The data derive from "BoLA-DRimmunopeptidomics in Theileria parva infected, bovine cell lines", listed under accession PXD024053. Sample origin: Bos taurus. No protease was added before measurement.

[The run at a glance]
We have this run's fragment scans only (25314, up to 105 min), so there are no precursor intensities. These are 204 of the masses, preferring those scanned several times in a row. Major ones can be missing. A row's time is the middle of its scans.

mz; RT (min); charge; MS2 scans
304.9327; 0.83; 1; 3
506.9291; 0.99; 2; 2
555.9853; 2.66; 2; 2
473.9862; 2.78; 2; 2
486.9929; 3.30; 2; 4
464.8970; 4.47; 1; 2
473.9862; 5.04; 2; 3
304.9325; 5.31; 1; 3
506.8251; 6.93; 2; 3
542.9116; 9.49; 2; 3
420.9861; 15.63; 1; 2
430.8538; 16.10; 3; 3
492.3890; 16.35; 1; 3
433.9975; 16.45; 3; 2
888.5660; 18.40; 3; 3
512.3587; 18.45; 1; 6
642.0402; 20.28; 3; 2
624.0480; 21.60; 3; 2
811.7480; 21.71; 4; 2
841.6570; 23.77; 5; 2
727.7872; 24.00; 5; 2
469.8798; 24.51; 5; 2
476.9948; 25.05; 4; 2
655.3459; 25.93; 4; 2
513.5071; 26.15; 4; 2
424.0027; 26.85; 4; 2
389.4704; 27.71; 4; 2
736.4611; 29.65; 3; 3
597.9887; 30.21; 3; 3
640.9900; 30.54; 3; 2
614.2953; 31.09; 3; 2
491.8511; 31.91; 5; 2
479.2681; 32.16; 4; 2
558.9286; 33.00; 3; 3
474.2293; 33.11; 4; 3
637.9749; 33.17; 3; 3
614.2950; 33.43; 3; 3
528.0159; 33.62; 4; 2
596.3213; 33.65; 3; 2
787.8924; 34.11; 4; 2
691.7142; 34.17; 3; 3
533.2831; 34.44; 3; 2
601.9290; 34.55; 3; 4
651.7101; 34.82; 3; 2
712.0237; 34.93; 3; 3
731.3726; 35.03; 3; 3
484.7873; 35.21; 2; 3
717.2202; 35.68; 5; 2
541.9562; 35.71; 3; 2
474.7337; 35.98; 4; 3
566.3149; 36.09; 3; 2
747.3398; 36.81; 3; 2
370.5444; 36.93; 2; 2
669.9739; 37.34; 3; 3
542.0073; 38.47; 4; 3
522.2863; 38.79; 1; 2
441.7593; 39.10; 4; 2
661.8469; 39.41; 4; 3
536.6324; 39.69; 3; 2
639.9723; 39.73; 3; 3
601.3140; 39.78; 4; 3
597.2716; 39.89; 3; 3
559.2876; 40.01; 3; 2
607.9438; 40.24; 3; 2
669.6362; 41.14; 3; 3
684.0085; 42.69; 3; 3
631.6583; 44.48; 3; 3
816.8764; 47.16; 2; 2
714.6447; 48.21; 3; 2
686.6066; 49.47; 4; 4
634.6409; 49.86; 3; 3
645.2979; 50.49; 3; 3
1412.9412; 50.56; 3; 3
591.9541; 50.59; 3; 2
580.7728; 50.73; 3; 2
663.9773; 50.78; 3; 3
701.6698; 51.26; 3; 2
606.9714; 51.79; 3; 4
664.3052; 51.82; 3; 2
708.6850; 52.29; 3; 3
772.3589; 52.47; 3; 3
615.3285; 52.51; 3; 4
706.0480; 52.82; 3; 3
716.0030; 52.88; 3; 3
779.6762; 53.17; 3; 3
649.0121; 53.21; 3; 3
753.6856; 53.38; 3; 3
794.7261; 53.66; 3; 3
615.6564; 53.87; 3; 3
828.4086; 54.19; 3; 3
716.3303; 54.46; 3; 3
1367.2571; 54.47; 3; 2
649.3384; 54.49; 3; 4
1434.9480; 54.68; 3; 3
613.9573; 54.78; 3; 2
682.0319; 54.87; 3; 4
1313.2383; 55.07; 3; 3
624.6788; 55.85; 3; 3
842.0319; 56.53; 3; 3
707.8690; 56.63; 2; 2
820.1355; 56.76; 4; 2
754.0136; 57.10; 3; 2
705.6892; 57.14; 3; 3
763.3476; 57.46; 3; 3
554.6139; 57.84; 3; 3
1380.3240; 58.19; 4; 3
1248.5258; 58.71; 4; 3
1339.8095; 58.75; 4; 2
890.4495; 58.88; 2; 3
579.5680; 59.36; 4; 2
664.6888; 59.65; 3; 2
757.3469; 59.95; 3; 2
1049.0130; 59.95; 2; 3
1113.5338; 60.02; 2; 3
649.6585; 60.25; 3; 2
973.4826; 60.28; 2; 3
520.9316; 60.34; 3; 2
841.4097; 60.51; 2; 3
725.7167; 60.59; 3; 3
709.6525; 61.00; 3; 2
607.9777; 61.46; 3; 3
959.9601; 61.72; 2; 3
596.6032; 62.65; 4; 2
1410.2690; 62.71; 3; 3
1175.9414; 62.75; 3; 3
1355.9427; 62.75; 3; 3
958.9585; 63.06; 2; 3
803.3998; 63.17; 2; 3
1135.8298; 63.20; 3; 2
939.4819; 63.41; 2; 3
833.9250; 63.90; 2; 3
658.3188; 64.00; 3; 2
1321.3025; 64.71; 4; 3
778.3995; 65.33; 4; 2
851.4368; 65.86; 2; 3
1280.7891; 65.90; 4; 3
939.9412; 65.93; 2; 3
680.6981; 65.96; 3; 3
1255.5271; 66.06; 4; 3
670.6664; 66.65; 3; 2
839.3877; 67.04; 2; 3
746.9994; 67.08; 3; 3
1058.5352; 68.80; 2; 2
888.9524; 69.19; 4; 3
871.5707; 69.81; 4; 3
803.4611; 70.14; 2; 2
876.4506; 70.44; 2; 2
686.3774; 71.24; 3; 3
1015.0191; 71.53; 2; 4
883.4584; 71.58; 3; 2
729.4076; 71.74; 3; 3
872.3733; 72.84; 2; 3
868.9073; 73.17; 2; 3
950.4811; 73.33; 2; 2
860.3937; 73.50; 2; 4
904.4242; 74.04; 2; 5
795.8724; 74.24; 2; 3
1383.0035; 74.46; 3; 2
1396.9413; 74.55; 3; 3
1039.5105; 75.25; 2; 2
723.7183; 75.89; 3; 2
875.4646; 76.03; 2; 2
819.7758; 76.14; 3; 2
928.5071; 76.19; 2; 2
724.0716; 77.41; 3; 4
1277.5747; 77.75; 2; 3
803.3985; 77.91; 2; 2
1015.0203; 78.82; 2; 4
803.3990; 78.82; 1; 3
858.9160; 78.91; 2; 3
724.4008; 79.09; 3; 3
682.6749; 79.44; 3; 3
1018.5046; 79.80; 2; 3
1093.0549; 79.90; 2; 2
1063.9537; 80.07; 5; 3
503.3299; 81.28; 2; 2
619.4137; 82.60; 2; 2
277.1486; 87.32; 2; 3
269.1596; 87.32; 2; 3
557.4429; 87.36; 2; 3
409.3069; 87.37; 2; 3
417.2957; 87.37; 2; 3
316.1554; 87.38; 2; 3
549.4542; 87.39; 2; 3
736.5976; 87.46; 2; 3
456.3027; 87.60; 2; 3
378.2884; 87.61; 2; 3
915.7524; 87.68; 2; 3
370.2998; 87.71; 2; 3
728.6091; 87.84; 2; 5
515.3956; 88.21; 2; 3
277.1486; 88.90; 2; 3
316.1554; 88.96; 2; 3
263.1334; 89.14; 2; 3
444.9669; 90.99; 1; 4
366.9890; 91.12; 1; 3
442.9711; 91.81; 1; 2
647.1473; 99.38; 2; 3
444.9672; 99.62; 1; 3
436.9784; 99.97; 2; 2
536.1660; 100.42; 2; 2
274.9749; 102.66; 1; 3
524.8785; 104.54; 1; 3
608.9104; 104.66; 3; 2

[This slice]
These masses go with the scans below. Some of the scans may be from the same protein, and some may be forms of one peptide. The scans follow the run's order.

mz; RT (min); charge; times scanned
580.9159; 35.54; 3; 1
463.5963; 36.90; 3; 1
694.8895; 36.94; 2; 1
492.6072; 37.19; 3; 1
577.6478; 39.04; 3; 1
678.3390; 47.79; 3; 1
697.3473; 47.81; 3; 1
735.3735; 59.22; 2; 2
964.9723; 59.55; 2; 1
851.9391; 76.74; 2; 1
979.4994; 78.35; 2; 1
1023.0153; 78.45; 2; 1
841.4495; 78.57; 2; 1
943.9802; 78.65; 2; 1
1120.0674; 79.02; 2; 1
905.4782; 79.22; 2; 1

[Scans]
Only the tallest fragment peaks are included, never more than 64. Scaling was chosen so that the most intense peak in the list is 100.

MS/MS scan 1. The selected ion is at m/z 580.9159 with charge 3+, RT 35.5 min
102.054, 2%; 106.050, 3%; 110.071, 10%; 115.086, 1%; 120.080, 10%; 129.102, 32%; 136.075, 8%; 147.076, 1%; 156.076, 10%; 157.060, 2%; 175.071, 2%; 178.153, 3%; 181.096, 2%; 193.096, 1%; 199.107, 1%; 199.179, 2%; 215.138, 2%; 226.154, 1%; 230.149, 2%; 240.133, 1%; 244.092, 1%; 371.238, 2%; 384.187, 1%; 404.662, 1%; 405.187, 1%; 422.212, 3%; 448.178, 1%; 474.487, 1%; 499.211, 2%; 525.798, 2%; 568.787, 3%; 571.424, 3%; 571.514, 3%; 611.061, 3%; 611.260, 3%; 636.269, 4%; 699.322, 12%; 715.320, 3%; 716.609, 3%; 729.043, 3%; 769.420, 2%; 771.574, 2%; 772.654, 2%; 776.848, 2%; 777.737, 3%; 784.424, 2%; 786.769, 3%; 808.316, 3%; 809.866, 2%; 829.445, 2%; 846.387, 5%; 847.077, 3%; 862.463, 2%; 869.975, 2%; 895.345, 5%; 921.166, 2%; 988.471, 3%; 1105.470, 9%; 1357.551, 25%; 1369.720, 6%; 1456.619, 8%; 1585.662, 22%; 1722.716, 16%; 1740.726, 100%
Assignment: (pyro)-QPGRYNFSGDHDVEH
Chance of being right: 0.99
Alternative assignments: -
Labelled peaks:
102.054, 2% imm. E; 106.050, 3% ?; 110.071, 10% imm. H; 115.086, 1% ?; 120.080, 10% imm. F; 129.102, 32% ?; 136.075, 8% imm. Y; 147.076, 1% ?; 156.076, 10% y1; 157.060, 2% ?; 175.071, 2% ?; 178.153, 3% ?; 181.096, 2% a2; 193.096, 1% ?; 199.107, 1% ?; 199.179, 2% ?; 215.138, 2% ?; 226.154, 1% ?; 230.149, 2% ?; 240.133, 1% ?; 244.092, 1% ?; 371.238, 2% ?; 384.187, 1% y3; 404.662, 1% y7++; 405.187, 1% b4-NH3; 422.212, 3% b4; 448.178, 1% y8++; 474.487, 1% ?; 499.211, 2% y4; 525.798, 2% ?; 568.787, 3% ?; 571.424, 3% ?; 571.514, 3% ?; 611.061, 3% ?; 611.260, 3% ?; 636.269, 4% y5; 699.322, 12% b6; 715.320, 3% ?; 716.609, 3% ?; 729.043, 3% ?; 769.420, 2% ?; 771.574, 2% ?; 772.654, 2% ?; 776.848, 2% ?; 777.737, 3% ?; 784.424, 2% ?; 786.769, 3% ?; 808.316, 3% y7; 809.866, 2% ?; 829.445, 2% ?; 846.387, 5% b7; 847.077, 3% ?; 862.463, 2% ?; 869.975, 2% ?; 895.345, 5% y8; 921.166, 2% ?; 988.471, 3% ?; 1105.470, 9% b10; 1357.551, 25% b12; 1369.720, 6% ?; 1456.619, 8% b13; 1585.662, 22% b14; 1722.716, 16% ?; 1740.726, 100% parent

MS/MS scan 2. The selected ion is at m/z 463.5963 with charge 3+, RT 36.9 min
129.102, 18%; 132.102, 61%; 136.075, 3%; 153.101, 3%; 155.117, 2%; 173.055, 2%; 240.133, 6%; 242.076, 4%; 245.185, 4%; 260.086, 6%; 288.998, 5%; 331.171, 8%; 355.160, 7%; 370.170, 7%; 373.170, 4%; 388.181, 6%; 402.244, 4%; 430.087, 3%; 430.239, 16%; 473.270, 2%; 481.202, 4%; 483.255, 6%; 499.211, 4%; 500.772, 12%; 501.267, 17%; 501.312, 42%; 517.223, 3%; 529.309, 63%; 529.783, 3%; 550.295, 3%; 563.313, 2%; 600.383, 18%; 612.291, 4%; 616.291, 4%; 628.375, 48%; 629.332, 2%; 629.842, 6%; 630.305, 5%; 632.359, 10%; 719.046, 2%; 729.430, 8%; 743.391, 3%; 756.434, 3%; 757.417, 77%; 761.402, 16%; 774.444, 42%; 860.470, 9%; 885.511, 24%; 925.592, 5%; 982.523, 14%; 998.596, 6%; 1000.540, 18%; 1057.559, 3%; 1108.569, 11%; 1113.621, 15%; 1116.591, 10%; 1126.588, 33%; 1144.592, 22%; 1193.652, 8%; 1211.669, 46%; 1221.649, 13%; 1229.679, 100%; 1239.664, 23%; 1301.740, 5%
Assignment: SSRVVVEKDGSLL
Chance of being right: 0.99
Alternative assignments: -
Labelled peaks:
129.102, 18% ?; 132.102, 61% y1; 136.075, 3% ?; 153.101, 3% ?; 155.117, 2% ?; 173.055, 2% DG internal; 240.133, 6% ?; 242.076, 4% DGS-H2O internal; 245.185, 4% y2; 260.086, 6% DGS internal; 288.998, 5% ?; 331.171, 8% b3; 355.160, 7% EKD-H2O internal; 370.170, 7% ?; 373.170, 4% EKD internal; 388.181, 6% KDGS internal; 402.244, 4% a4; 430.087, 3% ?; 430.239, 16% b4; 473.270, 2% ?; 481.202, 4% ?; 483.255, 6% ?; 499.211, 4% ?; 500.772, 12% b9++; 501.267, 17% ?; 501.312, 42% a5; 517.223, 3% ?; 529.309, 63% b5; 529.783, 3% ?; 550.295, 3% ?; 563.313, 2% ?; 600.383, 18% a6; 612.291, 4% ?; 616.291, 4% ?; 628.375, 48% b6; 629.332, 2% ?; 629.842, 6% ?; 630.305, 5% ?; 632.359, 10% y6; 719.046, 2% ?; 729.430, 8% ?; 743.391, 3% y7-H2O; 756.434, 3% ?; 757.417, 77% b7; 761.402, 16% y7; 774.444, 42% ?; 860.470, 9% y8; 885.511, 24% b8; 925.592, 5% ?; 982.523, 14% b9-H2O; 998.596, 6% ?; 1000.540, 18% b9; 1057.559, 3% b10; 1108.569, 11% ?; 1113.621, 15% ?; 1116.591, 10% a11; 1126.588, 33% b11-H2O; 1144.592, 22% b11; 1193.652, 8% ?; 1211.669, 46% ?; 1221.649, 13% ?; 1229.679, 100% ?; 1239.664, 23% b12-H2O; 1301.740, 5% y12

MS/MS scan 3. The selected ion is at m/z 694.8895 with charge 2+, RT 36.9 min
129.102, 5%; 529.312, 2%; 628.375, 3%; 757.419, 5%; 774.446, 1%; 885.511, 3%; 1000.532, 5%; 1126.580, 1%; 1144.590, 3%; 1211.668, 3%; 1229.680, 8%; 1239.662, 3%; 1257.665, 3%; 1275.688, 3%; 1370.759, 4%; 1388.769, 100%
The same neutral mass as scan 2, in a different charge state and at about the same time. The peaks in common include scan 2's b5, b6, b7, b8, b9 and b11.
Assignment: SSRVVVEKDGSLL
Chance of being right: 0.99
Alternative assignments: -
Labelled peaks:
129.102, 5% ?; 529.312, 2% b5; 628.375, 3% b6; 757.419, 5% b7; 774.446, 1% ?; 885.511, 3% b8; 1000.532, 5% b9; 1126.580, 1% b11-H2O; 1144.590, 3% b11; 1211.668, 3% ?; 1229.680, 8% a12; 1239.662, 3% b12-H2O; 1257.665, 3% b12; 1275.688, 3% ?; 1370.759, 4% ?; 1388.769, 100% parent

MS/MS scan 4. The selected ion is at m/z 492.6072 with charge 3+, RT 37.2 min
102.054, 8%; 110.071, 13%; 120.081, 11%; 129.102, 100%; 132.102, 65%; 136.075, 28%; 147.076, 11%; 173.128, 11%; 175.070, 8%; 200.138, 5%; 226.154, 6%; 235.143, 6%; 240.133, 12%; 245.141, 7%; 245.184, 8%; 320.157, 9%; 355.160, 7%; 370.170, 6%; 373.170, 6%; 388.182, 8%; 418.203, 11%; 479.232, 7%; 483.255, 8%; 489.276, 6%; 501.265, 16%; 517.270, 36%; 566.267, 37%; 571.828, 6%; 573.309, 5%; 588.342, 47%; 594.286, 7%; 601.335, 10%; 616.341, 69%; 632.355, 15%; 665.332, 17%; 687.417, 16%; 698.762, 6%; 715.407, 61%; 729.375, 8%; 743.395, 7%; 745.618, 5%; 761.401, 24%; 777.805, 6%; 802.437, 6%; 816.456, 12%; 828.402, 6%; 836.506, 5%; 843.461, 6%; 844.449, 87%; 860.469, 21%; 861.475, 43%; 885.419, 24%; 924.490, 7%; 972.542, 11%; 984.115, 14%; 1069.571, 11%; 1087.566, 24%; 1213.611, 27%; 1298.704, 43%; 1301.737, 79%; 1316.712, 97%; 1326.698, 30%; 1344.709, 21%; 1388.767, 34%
Against scan 2, the neutral mass is about 87.03 Da heavier. Recurring here: that scan's y1, y2, y6, y7, y8 and y12. Shifted by that mass: that scan's b3 to 418.203 (b4 here), b4 to 517.270 (b5 here), b5 to 616.341 (b6 here), b6 to 715.407 (b7 here), b7 to 844.449 (b8 here).
Assignment: SSSRVVVEKDGSLL
Chance of being right: 0.99
Alternative assignments: -
Labelled peaks:
102.054, 8% imm. E; 110.071, 13% ?; 120.081, 11% ?; 129.102, 100% ?; 132.102, 65% y1; 136.075, 28% ?; 147.076, 11% a2; 173.128, 11% ?; 175.070, 8% b2; 200.138, 5% ?; 226.154, 6% ?; 235.143, 6% ?; 240.133, 12% ?; 245.141, 7% ?; 245.184, 8% y2; 320.157, 9% ?; 355.160, 7% EKD-H2O internal; 370.170, 6% ?; 373.170, 6% EKD internal; 388.182, 8% KDGS internal; 418.203, 11% b4; 479.232, 7% ?; 483.255, 8% ?; 489.276, 6% a5; 501.265, 16% ?; 517.270, 36% b5; 566.267, 37% ?; 571.828, 6% ?; 573.309, 5% ?; 588.342, 47% a6; 594.286, 7% ?; 601.335, 10% ?; 616.341, 69% b6; 632.355, 15% y6; 665.332, 17% ?; 687.417, 16% a7; 698.762, 6% ?; 715.407, 61% b7; 729.375, 8% ?; 743.395, 7% y7-H2O; 745.618, 5% ?; 761.401, 24% y7; 777.805, 6% ?; 802.437, 6% ?; 816.456, 12% a8; 828.402, 6% ?; 836.506, 5% ?; 843.461, 6% ?; 844.449, 87% b8; 860.469, 21% y8; 861.475, 43% ?; 885.419, 24% ?; 924.490, 7% ?; 972.542, 11% b9; 984.115, 14% ?; 1069.571, 11% ?; 1087.566, 24% b10; 1213.611, 27% b12-H2O; 1298.704, 43% ?; 1301.737, 79% y12; 1316.712, 97% a13; 1326.698, 30% b13-H2O; 1344.709, 21% b13; 1388.767, 34% y13

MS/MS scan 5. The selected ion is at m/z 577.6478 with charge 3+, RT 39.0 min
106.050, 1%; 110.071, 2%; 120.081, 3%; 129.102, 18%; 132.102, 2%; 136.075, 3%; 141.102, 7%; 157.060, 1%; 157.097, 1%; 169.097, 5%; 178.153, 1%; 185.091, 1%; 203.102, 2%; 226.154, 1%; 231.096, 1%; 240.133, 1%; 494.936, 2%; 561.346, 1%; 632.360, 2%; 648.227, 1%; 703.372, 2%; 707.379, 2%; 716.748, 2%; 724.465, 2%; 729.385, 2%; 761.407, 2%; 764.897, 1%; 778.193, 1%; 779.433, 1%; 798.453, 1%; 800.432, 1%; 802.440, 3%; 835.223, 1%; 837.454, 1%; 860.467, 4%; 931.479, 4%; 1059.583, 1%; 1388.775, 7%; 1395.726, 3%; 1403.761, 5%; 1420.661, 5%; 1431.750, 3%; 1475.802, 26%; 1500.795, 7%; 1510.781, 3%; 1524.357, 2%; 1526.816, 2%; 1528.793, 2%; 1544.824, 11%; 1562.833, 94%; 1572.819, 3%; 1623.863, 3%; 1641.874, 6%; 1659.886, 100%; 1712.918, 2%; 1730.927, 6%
Compared with scan 4, this peptide measures about 255.12 Da heavier. Recurring here: scan 4's y1, y6, y7, y8 and y13.
Assignment: APSSSSRVVVEKDGSLL
Chance of being right: 0.99
Alternative assignments: -
Labelled peaks:
106.050, 1% ?; 110.071, 2% ?; 120.081, 3% ?; 129.102, 18% ?; 132.102, 2% y1; 136.075, 3% ?; 141.102, 7% a2; 157.060, 1% ?; 157.097, 1% PS-CO internal; 169.097, 5% b2; 178.153, 1% ?; 185.091, 1% PS internal; 203.102, 2% ?; 226.154, 1% ?; 231.096, 1% ?; 240.133, 1% ?; 494.936, 2% ?; 561.346, 1% ?; 632.360, 2% y6; 648.227, 1% ?; 703.372, 2% ?; 707.379, 2% ?; 716.748, 2% ?; 724.465, 2% ?; 729.385, 2% ?; 761.407, 2% y7; 764.897, 1% ?; 778.193, 1% ?; 779.433, 1% ?; 798.453, 1% ?; 800.432, 1% ?; 802.440, 3% ?; 835.223, 1% ?; 837.454, 1% ?; 860.467, 4% y8; 931.479, 4% ?; 1059.583, 1% ?; 1388.775, 7% y13; 1395.726, 3% ?; 1403.761, 5% ?; 1420.661, 5% ?; 1431.750, 3% ?; 1475.802, 26% y14; 1500.795, 7% ?; 1510.781, 3% ?; 1524.357, 2% ?; 1526.816, 2% ?; 1528.793, 2% ?; 1544.824, 11% y15-H2O; 1562.833, 94% y15; 1572.819, 3% ?; 1623.863, 3% ?; 1641.874, 6% y16-H2O; 1659.886, 100% y16; 1712.918, 2% ?; 1730.927, 6% parent

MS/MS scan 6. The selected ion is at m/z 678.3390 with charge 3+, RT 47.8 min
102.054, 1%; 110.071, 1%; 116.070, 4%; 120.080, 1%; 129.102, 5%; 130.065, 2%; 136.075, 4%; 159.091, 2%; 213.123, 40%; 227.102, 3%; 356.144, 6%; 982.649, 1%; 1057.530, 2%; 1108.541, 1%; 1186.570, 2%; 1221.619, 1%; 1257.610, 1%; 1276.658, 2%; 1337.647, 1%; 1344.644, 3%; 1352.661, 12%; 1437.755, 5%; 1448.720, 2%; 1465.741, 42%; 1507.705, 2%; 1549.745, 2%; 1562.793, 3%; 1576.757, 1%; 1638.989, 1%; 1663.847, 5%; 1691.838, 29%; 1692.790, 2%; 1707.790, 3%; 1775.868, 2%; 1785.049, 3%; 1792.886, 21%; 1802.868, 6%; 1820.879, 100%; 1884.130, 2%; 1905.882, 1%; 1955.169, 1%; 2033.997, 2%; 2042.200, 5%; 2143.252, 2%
Assignment: KGQYSAETSRLMLPEEPP
Chance of being right: 0.90
Alternative assignments: -
Labelled peaks:
102.054, 1% imm. E; 110.071, 1% ?; 116.070, 4% y1; 120.080, 1% ?; 129.102, 5% ?; 130.065, 2% ?; 136.075, 4% imm. Y; 159.091, 2% ?; 213.123, 40% y2; 227.102, 3% PE internal; 356.144, 6% PEE internal; 982.649, 1% ?; 1057.530, 2% ?; 1108.541, 1% b10; 1186.570, 2% ?; 1221.619, 1% b11; 1257.610, 1% ?; 1276.658, 2% ?; 1337.647, 1% ?; 1344.644, 3% ?; 1352.661, 12% b12; 1437.755, 5% a13; 1448.720, 2% b13-NH3; 1465.741, 42% b13; 1507.705, 2% ?; 1549.745, 2% ?; 1562.793, 3% b14; 1576.757, 1% ?; 1638.989, 1% ?; 1663.847, 5% a15; 1691.838, 29% b15; 1692.790, 2% ?; 1707.790, 3% ?; 1775.868, 2% ?; 1785.049, 3% ?; 1792.886, 21% a16; 1802.868, 6% b16-H2O; 1820.879, 100% b16; 1884.130, 2% ?; 1905.882, 1% ?; 1955.169, 1% ?; 2033.997, 2% ?; 2042.200, 5% ?; 2143.252, 2% ?

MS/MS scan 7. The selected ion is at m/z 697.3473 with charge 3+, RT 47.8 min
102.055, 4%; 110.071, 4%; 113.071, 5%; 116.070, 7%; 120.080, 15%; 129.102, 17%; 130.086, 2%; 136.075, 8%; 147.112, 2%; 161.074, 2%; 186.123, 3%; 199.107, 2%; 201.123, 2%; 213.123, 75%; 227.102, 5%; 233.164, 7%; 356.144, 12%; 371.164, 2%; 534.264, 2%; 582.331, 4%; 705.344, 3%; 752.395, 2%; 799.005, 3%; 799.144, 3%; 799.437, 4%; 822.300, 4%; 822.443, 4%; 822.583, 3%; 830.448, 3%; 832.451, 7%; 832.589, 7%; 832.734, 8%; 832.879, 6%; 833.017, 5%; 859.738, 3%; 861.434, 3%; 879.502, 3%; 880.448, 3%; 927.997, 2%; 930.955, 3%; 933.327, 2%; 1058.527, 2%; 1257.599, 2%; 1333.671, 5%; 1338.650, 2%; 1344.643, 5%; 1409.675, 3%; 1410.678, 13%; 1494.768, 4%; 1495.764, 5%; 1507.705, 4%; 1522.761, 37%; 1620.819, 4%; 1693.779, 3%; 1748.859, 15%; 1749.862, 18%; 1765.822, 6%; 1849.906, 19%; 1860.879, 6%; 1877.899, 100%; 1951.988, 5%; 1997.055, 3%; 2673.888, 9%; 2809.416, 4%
Compared with scan 6, this peptide measures about 57.02 Da heavier. Shared peaks include that scan's y1 and y2. Shifted by that mass: scan 6's b12 to 1409.675 (b13 here), b13 to 1522.761 (b14 here), b15 to 1748.859 (b16 here), b16 to 1877.899 (b17 here).
Assignment: GKGQYSAETSRLMLPEEPP
Chance of being right: 0.90
Alternative assignments: -
Labelled peaks:
102.055, 4% imm. E; 110.071, 4% ?; 113.071, 5% b3-H2O++; 116.070, 7% y1; 120.080, 15% ?; 129.102, 17% ?; 130.086, 2% ?; 136.075, 8% imm. Y; 147.112, 2% ?; 161.074, 2% ?; 186.123, 3% b2; 199.107, 2% PE-CO internal; 201.123, 2% ?; 213.123, 75% y2; 227.102, 5% PE internal; 233.164, 7% ?; 356.144, 12% PEE internal; 371.164, 2% ?; 534.264, 2% b5; 582.331, 4% ?; 705.344, 3% b13++; 752.395, 2% ?; 799.005, 3% ?; 799.144, 3% ?; 799.437, 4% ?; 822.300, 4% ?; 822.443, 4% ?; 822.583, 3% ?; 830.448, 3% ?; 832.451, 7% ?; 832.589, 7% ?; 832.734, 8% ?; 832.879, 6% ?; 833.017, 5% ?; 859.738, 3% ?; 861.434, 3% ?; 879.502, 3% ?; 880.448, 3% ?; 927.997, 2% ?; 930.955, 3% ?; 933.327, 2% ?; 1058.527, 2% ?; 1257.599, 2% ?; 1333.671, 5% ?; 1338.650, 2% ?; 1344.643, 5% ?; 1409.675, 3% b13; 1410.678, 13% ?; 1494.768, 4% a14; 1495.764, 5% a14 isotope; 1507.705, 4% ?; 1522.761, 37% b14; 1620.819, 4% ?; 1693.779, 3% ?; 1748.859, 15% b16; 1749.862, 18% b16 isotope; 1765.822, 6% ?; 1849.906, 19% a17; 1860.879, 6% b17-NH3; 1877.899, 100% b17; 1951.988, 5% ?; 1997.055, 3% ?; 2673.888, 9% ?; 2809.416, 4% ?

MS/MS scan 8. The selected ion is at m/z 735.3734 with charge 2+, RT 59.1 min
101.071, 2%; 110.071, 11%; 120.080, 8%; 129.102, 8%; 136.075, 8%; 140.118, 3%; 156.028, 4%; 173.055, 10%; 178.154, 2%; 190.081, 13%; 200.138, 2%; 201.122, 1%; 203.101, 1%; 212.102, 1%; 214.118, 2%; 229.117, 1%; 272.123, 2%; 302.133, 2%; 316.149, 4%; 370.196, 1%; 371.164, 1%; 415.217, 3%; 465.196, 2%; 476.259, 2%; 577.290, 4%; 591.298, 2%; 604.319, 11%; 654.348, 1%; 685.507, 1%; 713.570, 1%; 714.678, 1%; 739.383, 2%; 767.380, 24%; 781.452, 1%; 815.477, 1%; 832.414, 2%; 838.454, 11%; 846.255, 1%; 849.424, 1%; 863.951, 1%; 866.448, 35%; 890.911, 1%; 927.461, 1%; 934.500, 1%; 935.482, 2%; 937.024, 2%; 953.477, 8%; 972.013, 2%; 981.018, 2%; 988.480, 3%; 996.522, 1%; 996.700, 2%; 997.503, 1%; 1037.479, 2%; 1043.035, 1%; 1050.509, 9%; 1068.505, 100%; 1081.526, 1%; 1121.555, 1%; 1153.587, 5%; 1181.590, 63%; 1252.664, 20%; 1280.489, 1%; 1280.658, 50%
Assignment: TRAFQYVSDLVNG
Chance of being right: 0.99
Alternative assignments: -
Labelled peaks:
101.071, 2% imm. Q; 110.071, 11% ?; 120.080, 8% imm. F; 129.102, 8% ?; 136.075, 8% imm. Y; 140.118, 3% ?; 156.028, 4% ?; 173.055, 10% y2-NH3; 178.154, 2% ?; 190.081, 13% y2; 200.138, 2% ?; 201.122, 1% DL-CO internal; 203.101, 1% ?; 212.102, 1% ?; 214.118, 2% VN internal; 229.117, 1% DL internal; 272.123, 2% y3-NH3; 302.133, 2% VSD internal; 316.149, 4% SDL internal; 370.196, 1% ?; 371.164, 1% ?; 415.217, 3% VSDL internal; 465.196, 2% YVSD internal; 476.259, 2% b4; 577.290, 4% ?; 591.298, 2% b10++; 604.319, 11% b5; 654.348, 1% ?; 685.507, 1% ?; 713.570, 1% ?; 714.678, 1% ?; 739.383, 2% a6; 767.380, 24% b6; 781.452, 1% ?; 815.477, 1% ?; 832.414, 2% ?; 838.454, 11% a7; 846.255, 1% ?; 849.424, 1% b7-NH3; 863.951, 1% ?; 866.448, 35% b7; 890.911, 1% ?; 927.461, 1% ?; 934.500, 1% ?; 935.482, 2% ?; 937.024, 2% ?; 953.477, 8% b8; 972.013, 2% ?; 981.018, 2% ?; 988.480, 3% ?; 996.522, 1% ?; 996.700, 2% ?; 997.503, 1% ?; 1037.479, 2% ?; 1043.035, 1% ?; 1050.509, 9% ?; 1068.505, 100% b9; 1081.526, 1% ?; 1121.555, 1% ?; 1153.587, 5% a10; 1181.590, 63% b10; 1252.664, 20% a11; 1280.489, 1% ?; 1280.658, 50% b11

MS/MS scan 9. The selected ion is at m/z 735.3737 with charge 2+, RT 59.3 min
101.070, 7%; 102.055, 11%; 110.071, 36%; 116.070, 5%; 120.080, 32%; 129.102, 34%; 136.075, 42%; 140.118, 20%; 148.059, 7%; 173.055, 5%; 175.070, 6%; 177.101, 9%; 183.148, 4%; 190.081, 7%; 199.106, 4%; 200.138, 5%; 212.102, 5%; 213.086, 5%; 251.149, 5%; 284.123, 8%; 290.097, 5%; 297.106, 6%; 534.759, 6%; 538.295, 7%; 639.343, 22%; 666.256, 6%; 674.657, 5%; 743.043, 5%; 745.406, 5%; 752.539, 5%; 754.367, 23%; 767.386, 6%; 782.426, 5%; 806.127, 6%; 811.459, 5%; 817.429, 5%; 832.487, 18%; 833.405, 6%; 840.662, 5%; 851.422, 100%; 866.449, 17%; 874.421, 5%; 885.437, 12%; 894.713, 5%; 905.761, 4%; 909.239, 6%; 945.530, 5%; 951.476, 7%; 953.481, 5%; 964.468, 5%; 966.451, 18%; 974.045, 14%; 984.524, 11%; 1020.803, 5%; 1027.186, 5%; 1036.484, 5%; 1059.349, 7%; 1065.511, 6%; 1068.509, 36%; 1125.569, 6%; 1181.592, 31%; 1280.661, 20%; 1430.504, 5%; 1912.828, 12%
The same precursor as scan 8 and at about the same time. Recurring here: that scan's b6, b7, b8, b9, b10, b11 and y2.
Assignment: TRAFQYVSDLVNG
Chance of being right: 0.99
Alternative assignments: -
Labelled peaks:
101.070, 7% imm. Q; 102.055, 11% ?; 110.071, 36% ?; 116.070, 5% ?; 120.080, 32% imm. F; 129.102, 34% ?; 136.075, 42% imm. Y; 140.118, 20% ?; 148.059, 7% ?; 173.055, 5% y2-NH3; 175.070, 6% ?; 177.101, 9% ?; 183.148, 4% ?; 190.081, 7% y2; 199.106, 4% ?; 200.138, 5% ?; 212.102, 5% ?; 213.086, 5% ?; 251.149, 5% ?; 284.123, 8% ?; 290.097, 5% ?; 297.106, 6% ?; 534.759, 6% b9++; 538.295, 7% ?; 639.343, 22% ?; 666.256, 6% ?; 674.657, 5% ?; 743.043, 5% ?; 745.406, 5% ?; 752.539, 5% ?; 754.367, 23% ?; 767.386, 6% b6; 782.426, 5% ?; 806.127, 6% ?; 811.459, 5% ?; 817.429, 5% ?; 832.487, 18% ?; 833.405, 6% ?; 840.662, 5% ?; 851.422, 100% ?; 866.449, 17% b7; 874.421, 5% ?; 885.437, 12% ?; 894.713, 5% ?; 905.761, 4% ?; 909.239, 6% ?; 945.530, 5% ?; 951.476, 7% ?; 953.481, 5% b8; 964.468, 5% ?; 966.451, 18% ?; 974.045, 14% ?; 984.524, 11% ?; 1020.803, 5% ?; 1027.186, 5% ?; 1036.484, 5% ?; 1059.349, 7% ?; 1065.511, 6% ?; 1068.509, 36% b9; 1125.569, 6% ?; 1181.592, 31% b10; 1280.661, 20% b11; 1430.504, 5% ?; 1912.828, 12% ?

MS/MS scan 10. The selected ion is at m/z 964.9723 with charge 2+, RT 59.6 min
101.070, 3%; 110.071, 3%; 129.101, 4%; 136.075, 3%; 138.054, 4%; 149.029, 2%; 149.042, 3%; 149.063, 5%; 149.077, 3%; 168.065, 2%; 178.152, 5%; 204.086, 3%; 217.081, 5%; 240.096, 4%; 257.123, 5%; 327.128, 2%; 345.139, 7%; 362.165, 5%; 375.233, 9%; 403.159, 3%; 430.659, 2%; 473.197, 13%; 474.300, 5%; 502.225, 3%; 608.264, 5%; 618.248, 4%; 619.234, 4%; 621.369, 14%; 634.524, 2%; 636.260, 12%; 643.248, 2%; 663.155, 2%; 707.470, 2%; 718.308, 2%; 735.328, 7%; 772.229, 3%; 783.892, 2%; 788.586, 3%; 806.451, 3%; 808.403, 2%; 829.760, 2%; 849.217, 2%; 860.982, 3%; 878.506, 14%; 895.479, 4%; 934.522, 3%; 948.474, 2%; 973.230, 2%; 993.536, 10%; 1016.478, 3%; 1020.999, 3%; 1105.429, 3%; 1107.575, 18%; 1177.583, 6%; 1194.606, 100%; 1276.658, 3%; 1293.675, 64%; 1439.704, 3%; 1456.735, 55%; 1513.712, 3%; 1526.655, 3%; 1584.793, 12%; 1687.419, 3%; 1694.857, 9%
Assignment: TDQQYVSNDSGIFVSRI
Chance of being right: 0.99
Alternative assignments: -
Labelled peaks:
101.070, 3% imm. Q; 110.071, 3% ?; 129.101, 4% ?; 136.075, 3% imm. Y; 138.054, 4% ?; 149.029, 2% ?; 149.042, 3% ?; 149.063, 5% ?; 149.077, 3% ?; 168.065, 2% ?; 178.152, 5% ?; 204.086, 3% ?; 217.081, 5% b2; 240.096, 4% ?; 257.123, 5% QQ internal; 327.128, 2% b3-H2O; 345.139, 7% b3; 362.165, 5% ?; 375.233, 9% y3; 403.159, 3% ?; 430.659, 2% ?; 473.197, 13% b4; 474.300, 5% y4; 502.225, 3% ?; 608.264, 5% a5; 618.248, 4% b5-H2O; 619.234, 4% b5-NH3; 621.369, 14% y5; 634.524, 2% ?; 636.260, 12% b5; 643.248, 2% ?; 663.155, 2% ?; 707.470, 2% ?; 718.308, 2% b6-NH3; 735.328, 7% b6; 772.229, 3% ?; 783.892, 2% y14-H2O++; 788.586, 3% ?; 806.451, 3% ?; 808.403, 2% ?; 829.760, 2% ?; 849.217, 2% ?; 860.982, 3% ?; 878.506, 14% y8; 895.479, 4% ?; 934.522, 3% ?; 948.474, 2% ?; 973.230, 2% ?; 993.536, 10% y9; 1016.478, 3% ?; 1020.999, 3% ?; 1105.429, 3% ?; 1107.575, 18% y10; 1177.583, 6% y11-NH3; 1194.606, 100% y11; 1276.658, 3% y12-NH3; 1293.675, 64% y12; 1439.704, 3% y13-NH3; 1456.735, 55% y13; 1513.712, 3% ?; 1526.655, 3% ?; 1584.793, 12% y14; 1687.419, 3% ?; 1694.857, 9% y15-H2O

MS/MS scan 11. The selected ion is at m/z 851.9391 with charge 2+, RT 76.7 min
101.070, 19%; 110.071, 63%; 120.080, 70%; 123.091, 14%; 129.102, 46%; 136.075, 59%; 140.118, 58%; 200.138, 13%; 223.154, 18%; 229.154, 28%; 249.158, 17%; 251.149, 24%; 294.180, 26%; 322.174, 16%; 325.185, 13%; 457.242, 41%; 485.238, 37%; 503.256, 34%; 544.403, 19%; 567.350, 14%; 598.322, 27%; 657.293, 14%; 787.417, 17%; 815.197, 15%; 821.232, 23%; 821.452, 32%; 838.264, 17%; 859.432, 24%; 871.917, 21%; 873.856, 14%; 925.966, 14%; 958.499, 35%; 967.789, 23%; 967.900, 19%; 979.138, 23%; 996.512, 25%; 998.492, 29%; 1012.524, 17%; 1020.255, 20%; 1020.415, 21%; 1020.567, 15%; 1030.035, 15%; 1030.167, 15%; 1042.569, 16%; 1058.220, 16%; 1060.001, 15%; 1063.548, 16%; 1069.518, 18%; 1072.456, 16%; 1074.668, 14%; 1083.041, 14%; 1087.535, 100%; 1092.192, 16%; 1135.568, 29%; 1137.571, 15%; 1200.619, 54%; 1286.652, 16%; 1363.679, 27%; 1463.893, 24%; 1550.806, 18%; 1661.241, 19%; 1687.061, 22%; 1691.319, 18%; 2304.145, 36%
Assignment: EPLYIEVDQIYHLA
Chance of being right: 0.99
Alternative assignments: -
Labelled peaks:
101.070, 19% imm. Q; 110.071, 63% imm. H; 120.080, 70% ?; 123.091, 14% ?; 129.102, 46% ?; 136.075, 59% imm. Y; 140.118, 58% ?; 200.138, 13% ?; 223.154, 18% ?; 229.154, 28% ?; 249.158, 17% ?; 251.149, 24% ?; 294.180, 26% ?; 322.174, 16% b3-H2O; 325.185, 13% ?; 457.242, 41% ?; 485.238, 37% b4-H2O; 503.256, 34% b4; 544.403, 19% ?; 567.350, 14% ?; 598.322, 27% b5-H2O; 657.293, 14% ?; 787.417, 17% y13++; 815.197, 15% ?; 821.232, 23% ?; 821.452, 32% ?; 838.264, 17% ?; 859.432, 24% y7; 871.917, 21% ?; 873.856, 14% ?; 925.966, 14% ?; 958.499, 35% y8; 967.789, 23% ?; 967.900, 19% ?; 979.138, 23% ?; 996.512, 25% ?; 998.492, 29% ?; 1012.524, 17% ?; 1020.255, 20% ?; 1020.415, 21% ?; 1020.567, 15% ?; 1030.035, 15% ?; 1030.167, 15% ?; 1042.569, 16% ?; 1058.220, 16% ?; 1060.001, 15% ?; 1063.548, 16% ?; 1069.518, 18% b9-H2O; 1072.456, 16% ?; 1074.668, 14% ?; 1083.041, 14% ?; 1087.535, 100% b9; 1092.192, 16% ?; 1135.568, 29% ?; 1137.571, 15% ?; 1200.619, 54% b10; 1286.652, 16% ?; 1363.679, 27% b11; 1463.893, 24% ?; 1550.806, 18% ?; 1661.241, 19% ?; 1687.061, 22% ?; 1691.319, 18% ?; 2304.145, 36% ?

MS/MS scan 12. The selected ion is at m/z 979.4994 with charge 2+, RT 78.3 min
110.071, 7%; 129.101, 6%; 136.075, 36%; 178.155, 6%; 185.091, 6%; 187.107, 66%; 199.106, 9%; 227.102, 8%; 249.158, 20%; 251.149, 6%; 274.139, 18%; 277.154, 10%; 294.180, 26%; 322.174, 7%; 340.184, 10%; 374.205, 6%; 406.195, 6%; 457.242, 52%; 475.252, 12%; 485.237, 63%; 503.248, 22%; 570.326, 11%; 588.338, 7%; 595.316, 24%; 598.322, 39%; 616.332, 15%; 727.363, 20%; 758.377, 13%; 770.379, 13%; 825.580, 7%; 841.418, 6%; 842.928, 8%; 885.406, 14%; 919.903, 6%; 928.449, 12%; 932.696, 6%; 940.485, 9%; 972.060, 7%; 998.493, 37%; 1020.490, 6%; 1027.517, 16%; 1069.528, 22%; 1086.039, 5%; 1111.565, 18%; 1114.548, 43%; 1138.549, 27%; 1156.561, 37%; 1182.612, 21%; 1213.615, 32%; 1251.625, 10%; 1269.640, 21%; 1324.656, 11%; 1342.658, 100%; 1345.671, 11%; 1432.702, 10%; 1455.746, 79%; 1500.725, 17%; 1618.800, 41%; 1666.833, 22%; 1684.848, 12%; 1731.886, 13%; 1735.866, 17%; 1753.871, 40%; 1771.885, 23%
Compared with scan 11, this peptide measures about 255.12 Da heavier. Shared peaks include scan 11's b4. Moved by the same mass: that scan's y7 to 1114.548 (y10 here), y8 to 1213.615 (y11 here).
Assignment: EPLYIEVDQIYHLASPA
Chance of being right: 0.99
Alternative assignments: -
Labelled peaks:
110.071, 7% imm. H; 129.101, 6% ?; 136.075, 36% imm. Y; 178.155, 6% ?; 185.091, 6% SP internal; 187.107, 66% y2; 199.106, 9% a2; 227.102, 8% b2; 249.158, 20% LY-CO internal; 251.149, 6% HL internal; 274.139, 18% y3; 277.154, 10% LY internal; 294.180, 26% ?; 322.174, 7% b3-H2O; 340.184, 10% b3; 374.205, 6% PLY internal; 406.195, 6% YIE internal; 457.242, 52% ?; 475.252, 12% a4; 485.237, 63% b4-H2O; 503.248, 22% b4; 570.326, 11% ?; 588.338, 7% a5; 595.316, 24% y6; 598.322, 39% b5-H2O; 616.332, 15% b5; 727.363, 20% b6-H2O; 758.377, 13% y7; 770.379, 13% ?; 825.580, 7% ?; 841.418, 6% ?; 842.928, 8% b14++; 885.406, 14% ?; 919.903, 6% ?; 928.449, 12% ?; 932.696, 6% ?; 940.485, 9% ?; 972.060, 7% ?; 998.493, 37% ?; 1020.490, 6% ?; 1027.517, 16% ?; 1069.528, 22% ?; 1086.039, 5% ?; 1111.565, 18% ?; 1114.548, 43% y10; 1138.549, 27% ?; 1156.561, 37% ?; 1182.612, 21% ?; 1213.615, 32% y11; 1251.625, 10% ?; 1269.640, 21% ?; 1324.656, 11% y12-H2O; 1342.658, 100% y12; 1345.671, 11% b11-H2O; 1432.702, 10% ?; 1455.746, 79% y13; 1500.725, 17% b12; 1618.800, 41% y14; 1666.833, 22% b14-H2O; 1684.848, 12% b14; 1731.886, 13% y15; 1735.866, 17% ?; 1753.871, 40% b15-H2O; 1771.885, 23% b15

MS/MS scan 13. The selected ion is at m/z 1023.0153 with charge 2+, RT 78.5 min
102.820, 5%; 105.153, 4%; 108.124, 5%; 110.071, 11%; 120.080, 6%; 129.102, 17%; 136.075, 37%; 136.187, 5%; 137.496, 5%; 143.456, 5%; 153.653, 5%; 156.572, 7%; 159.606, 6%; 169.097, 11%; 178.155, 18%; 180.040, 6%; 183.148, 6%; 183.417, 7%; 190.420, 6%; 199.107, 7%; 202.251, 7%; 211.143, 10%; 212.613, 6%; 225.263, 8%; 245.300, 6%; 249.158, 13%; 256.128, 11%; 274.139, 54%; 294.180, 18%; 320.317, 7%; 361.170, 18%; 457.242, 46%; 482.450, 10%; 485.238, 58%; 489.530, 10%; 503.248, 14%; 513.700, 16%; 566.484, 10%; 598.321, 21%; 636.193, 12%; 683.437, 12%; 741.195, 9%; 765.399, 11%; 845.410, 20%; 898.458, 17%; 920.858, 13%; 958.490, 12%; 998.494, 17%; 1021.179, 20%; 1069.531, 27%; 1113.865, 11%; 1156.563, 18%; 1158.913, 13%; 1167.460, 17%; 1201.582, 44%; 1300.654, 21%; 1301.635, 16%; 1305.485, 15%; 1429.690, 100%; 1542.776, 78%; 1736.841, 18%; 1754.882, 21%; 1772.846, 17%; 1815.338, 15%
Compared with scan 12, this peptide measures about 87.03 Da heavier. Recurring here: scan 12's b4. Moved by the same mass: that scan's y2 to 274.139 (y3 here), y3 to 361.170 (y4 here), y7 to 845.410 (y8 here), y10 to 1201.582 (y11 here), y11 to 1300.654 (y12 here).
Assignment: EPLYIEVDQIYHLASPAS
Chance of being right: 0.90
Alternative assignments: -
Labelled peaks:
102.820, 5% ?; 105.153, 4% ?; 108.124, 5% ?; 110.071, 11% imm. H; 120.080, 6% ?; 129.102, 17% ?; 136.075, 37% imm. Y; 136.187, 5% ?; 137.496, 5% ?; 143.456, 5% ?; 153.653, 5% ?; 156.572, 7% ?; 159.606, 6% ?; 169.097, 11% PA internal; 178.155, 18% ?; 180.040, 6% ?; 183.148, 6% PL-CO internal; 183.417, 7% ?; 190.420, 6% ?; 199.107, 7% a2; 202.251, 7% ?; 211.143, 10% PL internal; 212.613, 6% ?; 225.263, 8% ?; 245.300, 6% ?; 249.158, 13% ?; 256.128, 11% y3-H2O; 274.139, 54% y3; 294.180, 18% ?; 320.317, 7% ?; 361.170, 18% y4; 457.242, 46% ?; 482.450, 10% ?; 485.238, 58% b4-H2O; 489.530, 10% ?; 503.248, 14% b4; 513.700, 16% ?; 566.484, 10% ?; 598.321, 21% b5-H2O; 636.193, 12% ?; 683.437, 12% ?; 741.195, 9% ?; 765.399, 11% ?; 845.410, 20% y8; 898.458, 17% ?; 920.858, 13% ?; 958.490, 12% y9; 998.494, 17% ?; 1021.179, 20% ?; 1069.531, 27% ?; 1113.865, 11% ?; 1156.563, 18% ?; 1158.913, 13% ?; 1167.460, 17% ?; 1201.582, 44% y11; 1300.654, 21% y12; 1301.635, 16% ?; 1305.485, 15% ?; 1429.690, 100% y13; 1542.776, 78% y14; 1736.841, 18% ?; 1754.882, 21% ?; 1772.846, 17% ?; 1815.338, 15% ?

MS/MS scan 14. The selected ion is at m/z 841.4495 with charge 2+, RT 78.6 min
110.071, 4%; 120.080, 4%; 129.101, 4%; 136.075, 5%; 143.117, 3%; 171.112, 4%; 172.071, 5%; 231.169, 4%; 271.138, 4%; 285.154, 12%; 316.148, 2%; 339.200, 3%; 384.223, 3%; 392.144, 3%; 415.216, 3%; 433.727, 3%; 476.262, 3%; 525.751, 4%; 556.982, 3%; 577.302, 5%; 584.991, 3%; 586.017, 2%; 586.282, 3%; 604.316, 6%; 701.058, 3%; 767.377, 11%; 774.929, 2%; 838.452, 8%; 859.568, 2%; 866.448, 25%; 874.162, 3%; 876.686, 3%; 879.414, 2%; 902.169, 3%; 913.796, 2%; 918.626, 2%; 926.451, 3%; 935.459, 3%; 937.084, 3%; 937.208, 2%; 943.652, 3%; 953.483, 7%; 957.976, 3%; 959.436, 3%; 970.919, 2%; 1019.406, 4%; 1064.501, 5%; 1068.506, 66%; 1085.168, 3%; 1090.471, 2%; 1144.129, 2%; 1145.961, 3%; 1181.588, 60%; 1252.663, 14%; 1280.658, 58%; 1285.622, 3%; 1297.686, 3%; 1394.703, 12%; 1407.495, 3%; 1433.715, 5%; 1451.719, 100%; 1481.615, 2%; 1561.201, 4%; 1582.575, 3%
Relative to scan 9, this peptide measures about 212.15 Da heavier. Recurring here: scan 9's b6, b7, b8, b9, b10 and b11.
Assignment: TRAFQYVSDLVNGLV
Chance of being right: 0.99
Alternative assignments: -
Labelled peaks:
110.071, 4% ?; 120.080, 4% imm. F; 129.101, 4% ?; 136.075, 5% imm. Y; 143.117, 3% GL-CO internal; 171.112, 4% GL internal; 172.071, 5% NG internal; 231.169, 4% y2; 271.138, 4% VNG internal; 285.154, 12% NGL internal; 316.148, 2% SDL internal; 339.200, 3% ?; 384.223, 3% y4-H2O; 392.144, 3% ?; 415.216, 3% VSDL internal; 433.727, 3% b7++; 476.262, 3% b4; 525.751, 4% b9-H2O++; 556.982, 3% ?; 577.302, 5% ?; 584.991, 3% ?; 586.017, 2% ?; 586.282, 3% ?; 604.316, 6% b5; 701.058, 3% ?; 767.377, 11% b6; 774.929, 2% ?; 838.452, 8% a7; 859.568, 2% ?; 866.448, 25% b7; 874.162, 3% ?; 876.686, 3% ?; 879.414, 2% ?; 902.169, 3% ?; 913.796, 2% ?; 918.626, 2% ?; 926.451, 3% ?; 935.459, 3% ?; 937.084, 3% ?; 937.208, 2% ?; 943.652, 3% ?; 953.483, 7% b8; 957.976, 3% ?; 959.436, 3% ?; 970.919, 2% ?; 1019.406, 4% ?; 1064.501, 5% ?; 1068.506, 66% b9; 1085.168, 3% ?; 1090.471, 2% ?; 1144.129, 2% ?; 1145.961, 3% ?; 1181.588, 60% b10; 1252.663, 14% a11; 1280.658, 58% b11; 1285.622, 3% ?; 1297.686, 3% ?; 1394.703, 12% b12; 1407.495, 3% ?; 1433.715, 5% b13-H2O; 1451.719, 100% b13; 1481.615, 2% ?; 1561.201, 4% ?; 1582.575, 3% ?

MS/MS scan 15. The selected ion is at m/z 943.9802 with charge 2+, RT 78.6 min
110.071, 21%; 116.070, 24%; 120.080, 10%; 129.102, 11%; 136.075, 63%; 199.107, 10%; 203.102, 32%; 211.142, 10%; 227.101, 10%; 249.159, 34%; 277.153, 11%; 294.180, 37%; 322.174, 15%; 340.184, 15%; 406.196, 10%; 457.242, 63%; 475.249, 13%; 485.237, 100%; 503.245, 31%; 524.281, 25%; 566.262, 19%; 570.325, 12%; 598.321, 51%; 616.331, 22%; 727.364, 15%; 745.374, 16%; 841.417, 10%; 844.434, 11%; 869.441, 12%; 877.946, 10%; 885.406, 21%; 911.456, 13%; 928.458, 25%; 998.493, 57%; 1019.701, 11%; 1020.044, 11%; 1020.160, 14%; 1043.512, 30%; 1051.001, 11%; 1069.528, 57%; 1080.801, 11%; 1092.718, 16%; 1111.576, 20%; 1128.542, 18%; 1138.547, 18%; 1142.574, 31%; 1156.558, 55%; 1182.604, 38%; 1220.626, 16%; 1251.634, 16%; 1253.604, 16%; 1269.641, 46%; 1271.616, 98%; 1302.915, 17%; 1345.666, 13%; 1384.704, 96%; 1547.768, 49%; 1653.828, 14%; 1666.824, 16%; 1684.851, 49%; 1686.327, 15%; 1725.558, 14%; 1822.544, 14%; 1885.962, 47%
Against scan 12, this peptide measures about 71.04 Da lighter. The peaks in common include that scan's b2, b3, b4, b5 and b14. Moved by the same mass: scan 12's y2 to 116.070 (y1 here), y3 to 203.102 (y2 here), y6 to 524.281 (y5 here), y10 to 1043.512 (y9 here), y11 to 1142.574 (y10 here).
Assignment: EPLYIEVDQIYHLASP
Chance of being right: 0.99
Alternative assignments: -
Labelled peaks:
110.071, 21% imm. H; 116.070, 24% y1; 120.080, 10% ?; 129.102, 11% ?; 136.075, 63% imm. Y; 199.107, 10% a2; 203.102, 32% y2; 211.142, 10% PL internal; 227.101, 10% b2; 249.159, 34% LY-CO internal; 277.153, 11% LY internal; 294.180, 37% ?; 322.174, 15% b3-H2O; 340.184, 15% b3; 406.196, 10% YIE internal; 457.242, 63% ?; 475.249, 13% a4; 485.237, 100% b4-H2O; 503.245, 31% b4; 524.281, 25% y5; 566.262, 19% ?; 570.325, 12% ?; 598.321, 51% b5-H2O; 616.331, 22% b5; 727.364, 15% b6-H2O; 745.374, 16% b6; 841.417, 10% ?; 844.434, 11% b7; 869.441, 12% ?; 877.946, 10% ?; 885.406, 21% ?; 911.456, 13% y8-NH3; 928.458, 25% ?; 998.493, 57% ?; 1019.701, 11% ?; 1020.044, 11% ?; 1020.160, 14% ?; 1043.512, 30% y9; 1051.001, 11% ?; 1069.528, 57% ?; 1080.801, 11% ?; 1092.718, 16% ?; 1111.576, 20% ?; 1128.542, 18% ?; 1138.547, 18% ?; 1142.574, 31% y10; 1156.558, 55% ?; 1182.604, 38% b10-H2O; 1220.626, 16% ?; 1251.634, 16% ?; 1253.604, 16% y11-H2O; 1269.641, 46% ?; 1271.616, 98% y11; 1302.915, 17% ?; 1345.666, 13% b11-H2O; 1384.704, 96% y12; 1547.768, 49% y13; 1653.828, 14% ?; 1666.824, 16% ?; 1684.851, 49% b14; 1686.327, 15% ?; 1725.558, 14% ?; 1822.544, 14% ?; 1885.962, 47% ?

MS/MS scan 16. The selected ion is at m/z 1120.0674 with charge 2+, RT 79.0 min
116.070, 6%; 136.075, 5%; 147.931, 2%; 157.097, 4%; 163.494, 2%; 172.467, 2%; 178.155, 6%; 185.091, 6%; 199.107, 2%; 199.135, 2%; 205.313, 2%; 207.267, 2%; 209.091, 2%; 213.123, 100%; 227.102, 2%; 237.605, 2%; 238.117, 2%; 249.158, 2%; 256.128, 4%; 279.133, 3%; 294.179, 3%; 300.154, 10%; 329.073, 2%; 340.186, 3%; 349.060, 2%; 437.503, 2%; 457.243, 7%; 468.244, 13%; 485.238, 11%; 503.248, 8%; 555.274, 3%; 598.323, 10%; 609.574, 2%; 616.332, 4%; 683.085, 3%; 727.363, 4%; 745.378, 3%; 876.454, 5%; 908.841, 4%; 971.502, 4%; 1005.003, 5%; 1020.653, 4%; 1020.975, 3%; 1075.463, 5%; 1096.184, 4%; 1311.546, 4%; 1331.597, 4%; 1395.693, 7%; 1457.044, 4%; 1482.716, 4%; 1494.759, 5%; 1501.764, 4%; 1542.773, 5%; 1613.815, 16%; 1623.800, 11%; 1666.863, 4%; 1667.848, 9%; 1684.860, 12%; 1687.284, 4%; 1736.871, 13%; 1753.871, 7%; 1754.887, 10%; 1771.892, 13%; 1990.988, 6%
Against scan 13, the neutral mass is about 194.10 Da heavier. The peaks in common include scan 13's b4. Shifted by that mass: scan 13's y3 to 468.244 (y5 here), y4 to 555.274 (y6 here), y11 to 1395.693 (y13 here), y12 to 1494.759 (y14 here), y13 to 1623.800 (y15 here).
Assignment: EPLYIEVDQIYHLASPASPP
Chance of being right: 0.99
Alternative assignments: -
Labelled peaks:
116.070, 6% y1; 136.075, 5% imm. Y; 147.931, 2% ?; 157.097, 4% SP-CO internal; 163.494, 2% ?; 172.467, 2% ?; 178.155, 6% ?; 185.091, 6% SP internal; 199.107, 2% a2; 199.135, 2% ?; 205.313, 2% ?; 207.267, 2% ?; 209.091, 2% b2-H2O; 213.123, 100% y2; 227.102, 2% b2; 237.605, 2% ?; 238.117, 2% ASP-H2O internal; 249.158, 2% ?; 256.128, 4% ASP internal; 279.133, 3% ?; 294.179, 3% ?; 300.154, 10% y3; 329.073, 2% ?; 340.186, 3% b3; 349.060, 2% ?; 437.503, 2% ?; 457.243, 7% ?; 468.244, 13% y5; 485.238, 11% b4-H2O; 503.248, 8% b4; 555.274, 3% y6; 598.323, 10% b5-H2O; 609.574, 2% ?; 616.332, 4% b5; 683.085, 3% ?; 727.363, 4% b6-H2O; 745.378, 3% b6; 876.454, 5% y9; 908.841, 4% ?; 971.502, 4% ?; 1005.003, 5% b18-H2O++; 1020.653, 4% ?; 1020.975, 3% ?; 1075.463, 5% ?; 1096.184, 4% ?; 1311.546, 4% ?; 1331.597, 4% ?; 1395.693, 7% y13; 1457.044, 4% ?; 1482.716, 4% b12-H2O; 1494.759, 5% y14; 1501.764, 4% ?; 1542.773, 5% ?; 1613.815, 16% b13; 1623.800, 11% y15; 1666.863, 4% b14-H2O; 1667.848, 9% b14-NH3; 1684.860, 12% b14; 1687.284, 4% ?; 1736.871, 13% y16; 1753.871, 7% b15-H2O; 1754.887, 10% b15-H2O isotope; 1771.892, 13% b15; 1990.988, 6% ?

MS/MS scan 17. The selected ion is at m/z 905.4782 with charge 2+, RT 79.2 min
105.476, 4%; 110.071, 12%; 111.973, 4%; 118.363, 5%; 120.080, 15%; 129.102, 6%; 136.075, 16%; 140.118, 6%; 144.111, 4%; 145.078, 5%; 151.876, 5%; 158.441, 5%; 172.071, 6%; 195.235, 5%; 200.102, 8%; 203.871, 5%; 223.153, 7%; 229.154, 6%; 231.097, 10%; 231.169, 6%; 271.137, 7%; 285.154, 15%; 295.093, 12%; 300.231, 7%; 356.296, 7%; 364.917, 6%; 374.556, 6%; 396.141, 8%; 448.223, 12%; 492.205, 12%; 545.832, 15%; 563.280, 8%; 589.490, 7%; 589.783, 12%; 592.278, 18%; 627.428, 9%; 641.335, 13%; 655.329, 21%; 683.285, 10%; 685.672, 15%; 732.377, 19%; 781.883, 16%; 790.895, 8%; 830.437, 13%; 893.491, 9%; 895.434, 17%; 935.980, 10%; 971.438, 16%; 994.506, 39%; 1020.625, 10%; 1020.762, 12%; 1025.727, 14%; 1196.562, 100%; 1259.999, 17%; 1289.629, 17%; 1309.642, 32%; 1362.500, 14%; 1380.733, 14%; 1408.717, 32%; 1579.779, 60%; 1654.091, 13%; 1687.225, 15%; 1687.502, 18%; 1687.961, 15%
Relative to scan 14, the neutral mass is about 128.06 Da heavier. Recurring here: that scan's y2. Moved by the same mass: that scan's b5 to 732.377 (b6 here), b6 to 895.434 (b7 here), b7 to 994.506 (b8 here), b9 to 1196.562 (b10 here), b10 to 1309.642 (b11 here).
Assignment: QTRAFQYVSDLVNGLV
Chance of being right: 0.85
Alternative assignments: none of these - 0.15
Labelled peaks:
105.476, 4% ?; 110.071, 12% ?; 111.973, 4% ?; 118.363, 5% ?; 120.080, 15% imm. F; 129.102, 6% ?; 136.075, 16% imm. Y; 140.118, 6% ?; 144.111, 4% ?; 145.078, 5% ?; 151.876, 5% ?; 158.441, 5% ?; 172.071, 6% NG internal; 195.235, 5% ?; 200.102, 8% ?; 203.871, 5% ?; 223.153, 7% ?; 229.154, 6% ?; 231.097, 10% ?; 231.169, 6% y2; 271.137, 7% VNG internal; 285.154, 15% NGL internal; 295.093, 12% ?; 300.231, 7% ?; 356.296, 7% ?; 364.917, 6% ?; 374.556, 6% ?; 396.141, 8% ?; 448.223, 12% ?; 492.205, 12% ?; 545.832, 15% ?; 563.280, 8% ?; 589.490, 7% ?; 589.783, 12% b10-H2O++; 592.278, 18% ?; 627.428, 9% ?; 641.335, 13% ?; 655.329, 21% b11++; 683.285, 10% ?; 685.672, 15% ?; 732.377, 19% b6; 781.883, 16% b14-NH3++; 790.895, 8% ?; 830.437, 13% ?; 893.491, 9% ?; 895.434, 17% b7; 935.980, 10% ?; 971.438, 16% ?; 994.506, 39% b8; 1020.625, 10% ?; 1020.762, 12% ?; 1025.727, 14% ?; 1196.562, 100% b10; 1259.999, 17% ?; 1289.629, 17% ?; 1309.642, 32% b11; 1362.500, 14% ?; 1380.733, 14% ?; 1408.717, 32% b12; 1579.779, 60% b14; 1654.091, 13% ?; 1687.225, 15% ?; 1687.502, 18% ?; 1687.961, 15% ?

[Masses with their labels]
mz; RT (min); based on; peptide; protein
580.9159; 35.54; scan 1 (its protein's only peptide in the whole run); (pyro)-QPGRYNFSGDHDVEH; GLB1 (rests on one peptide)
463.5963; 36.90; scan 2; SSRVVVEKDGSLL; SDK1
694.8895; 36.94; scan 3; SSRVVVEKDGSLL; SDK1
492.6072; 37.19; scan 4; SSSRVVVEKDGSLL; SDK1
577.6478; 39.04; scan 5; APSSSSRVVVEKDGSLL; SDK1
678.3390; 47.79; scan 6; KGQYSAETSRLMLPEEPP; SDK1
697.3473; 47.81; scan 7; GKGQYSAETSRLMLPEEPP; SDK1
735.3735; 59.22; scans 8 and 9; TRAFQYVSDLVNG; UXS1
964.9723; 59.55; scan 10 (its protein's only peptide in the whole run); TDQQYVSNDSGIFVSRI; SYNJ2BP (rests on one peptide)
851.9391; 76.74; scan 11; EPLYIEVDQIYHLA; UXS1
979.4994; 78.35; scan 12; EPLYIEVDQIYHLASPA; UXS1
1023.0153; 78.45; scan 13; EPLYIEVDQIYHLASPAS; UXS1
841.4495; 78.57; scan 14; TRAFQYVSDLVNGLV; UXS1
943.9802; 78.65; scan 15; EPLYIEVDQIYHLASP; UXS1
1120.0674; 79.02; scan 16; EPLYIEVDQIYHLASPASPP; UXS1
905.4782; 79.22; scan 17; QTRAFQYVSDLVNGLV; UXS1

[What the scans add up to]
- Scans 2, 3, 4, 5, 6 and 7: 5 peptides of Sidekick cell adhesion molecule 1 (SDK1, F1MFI5). These scans cover residues 443-459 and 576-594 of its 2034 residues.
- Scans 8, 9, 11, 12, 13, 14, 15, 16 and 17: 8 peptides of UDP-glucuronic acid decarboxylase 1 (UXS1, A0AAA9T394). These scans cover residues 147-166 and 295-310 of its 433 residues.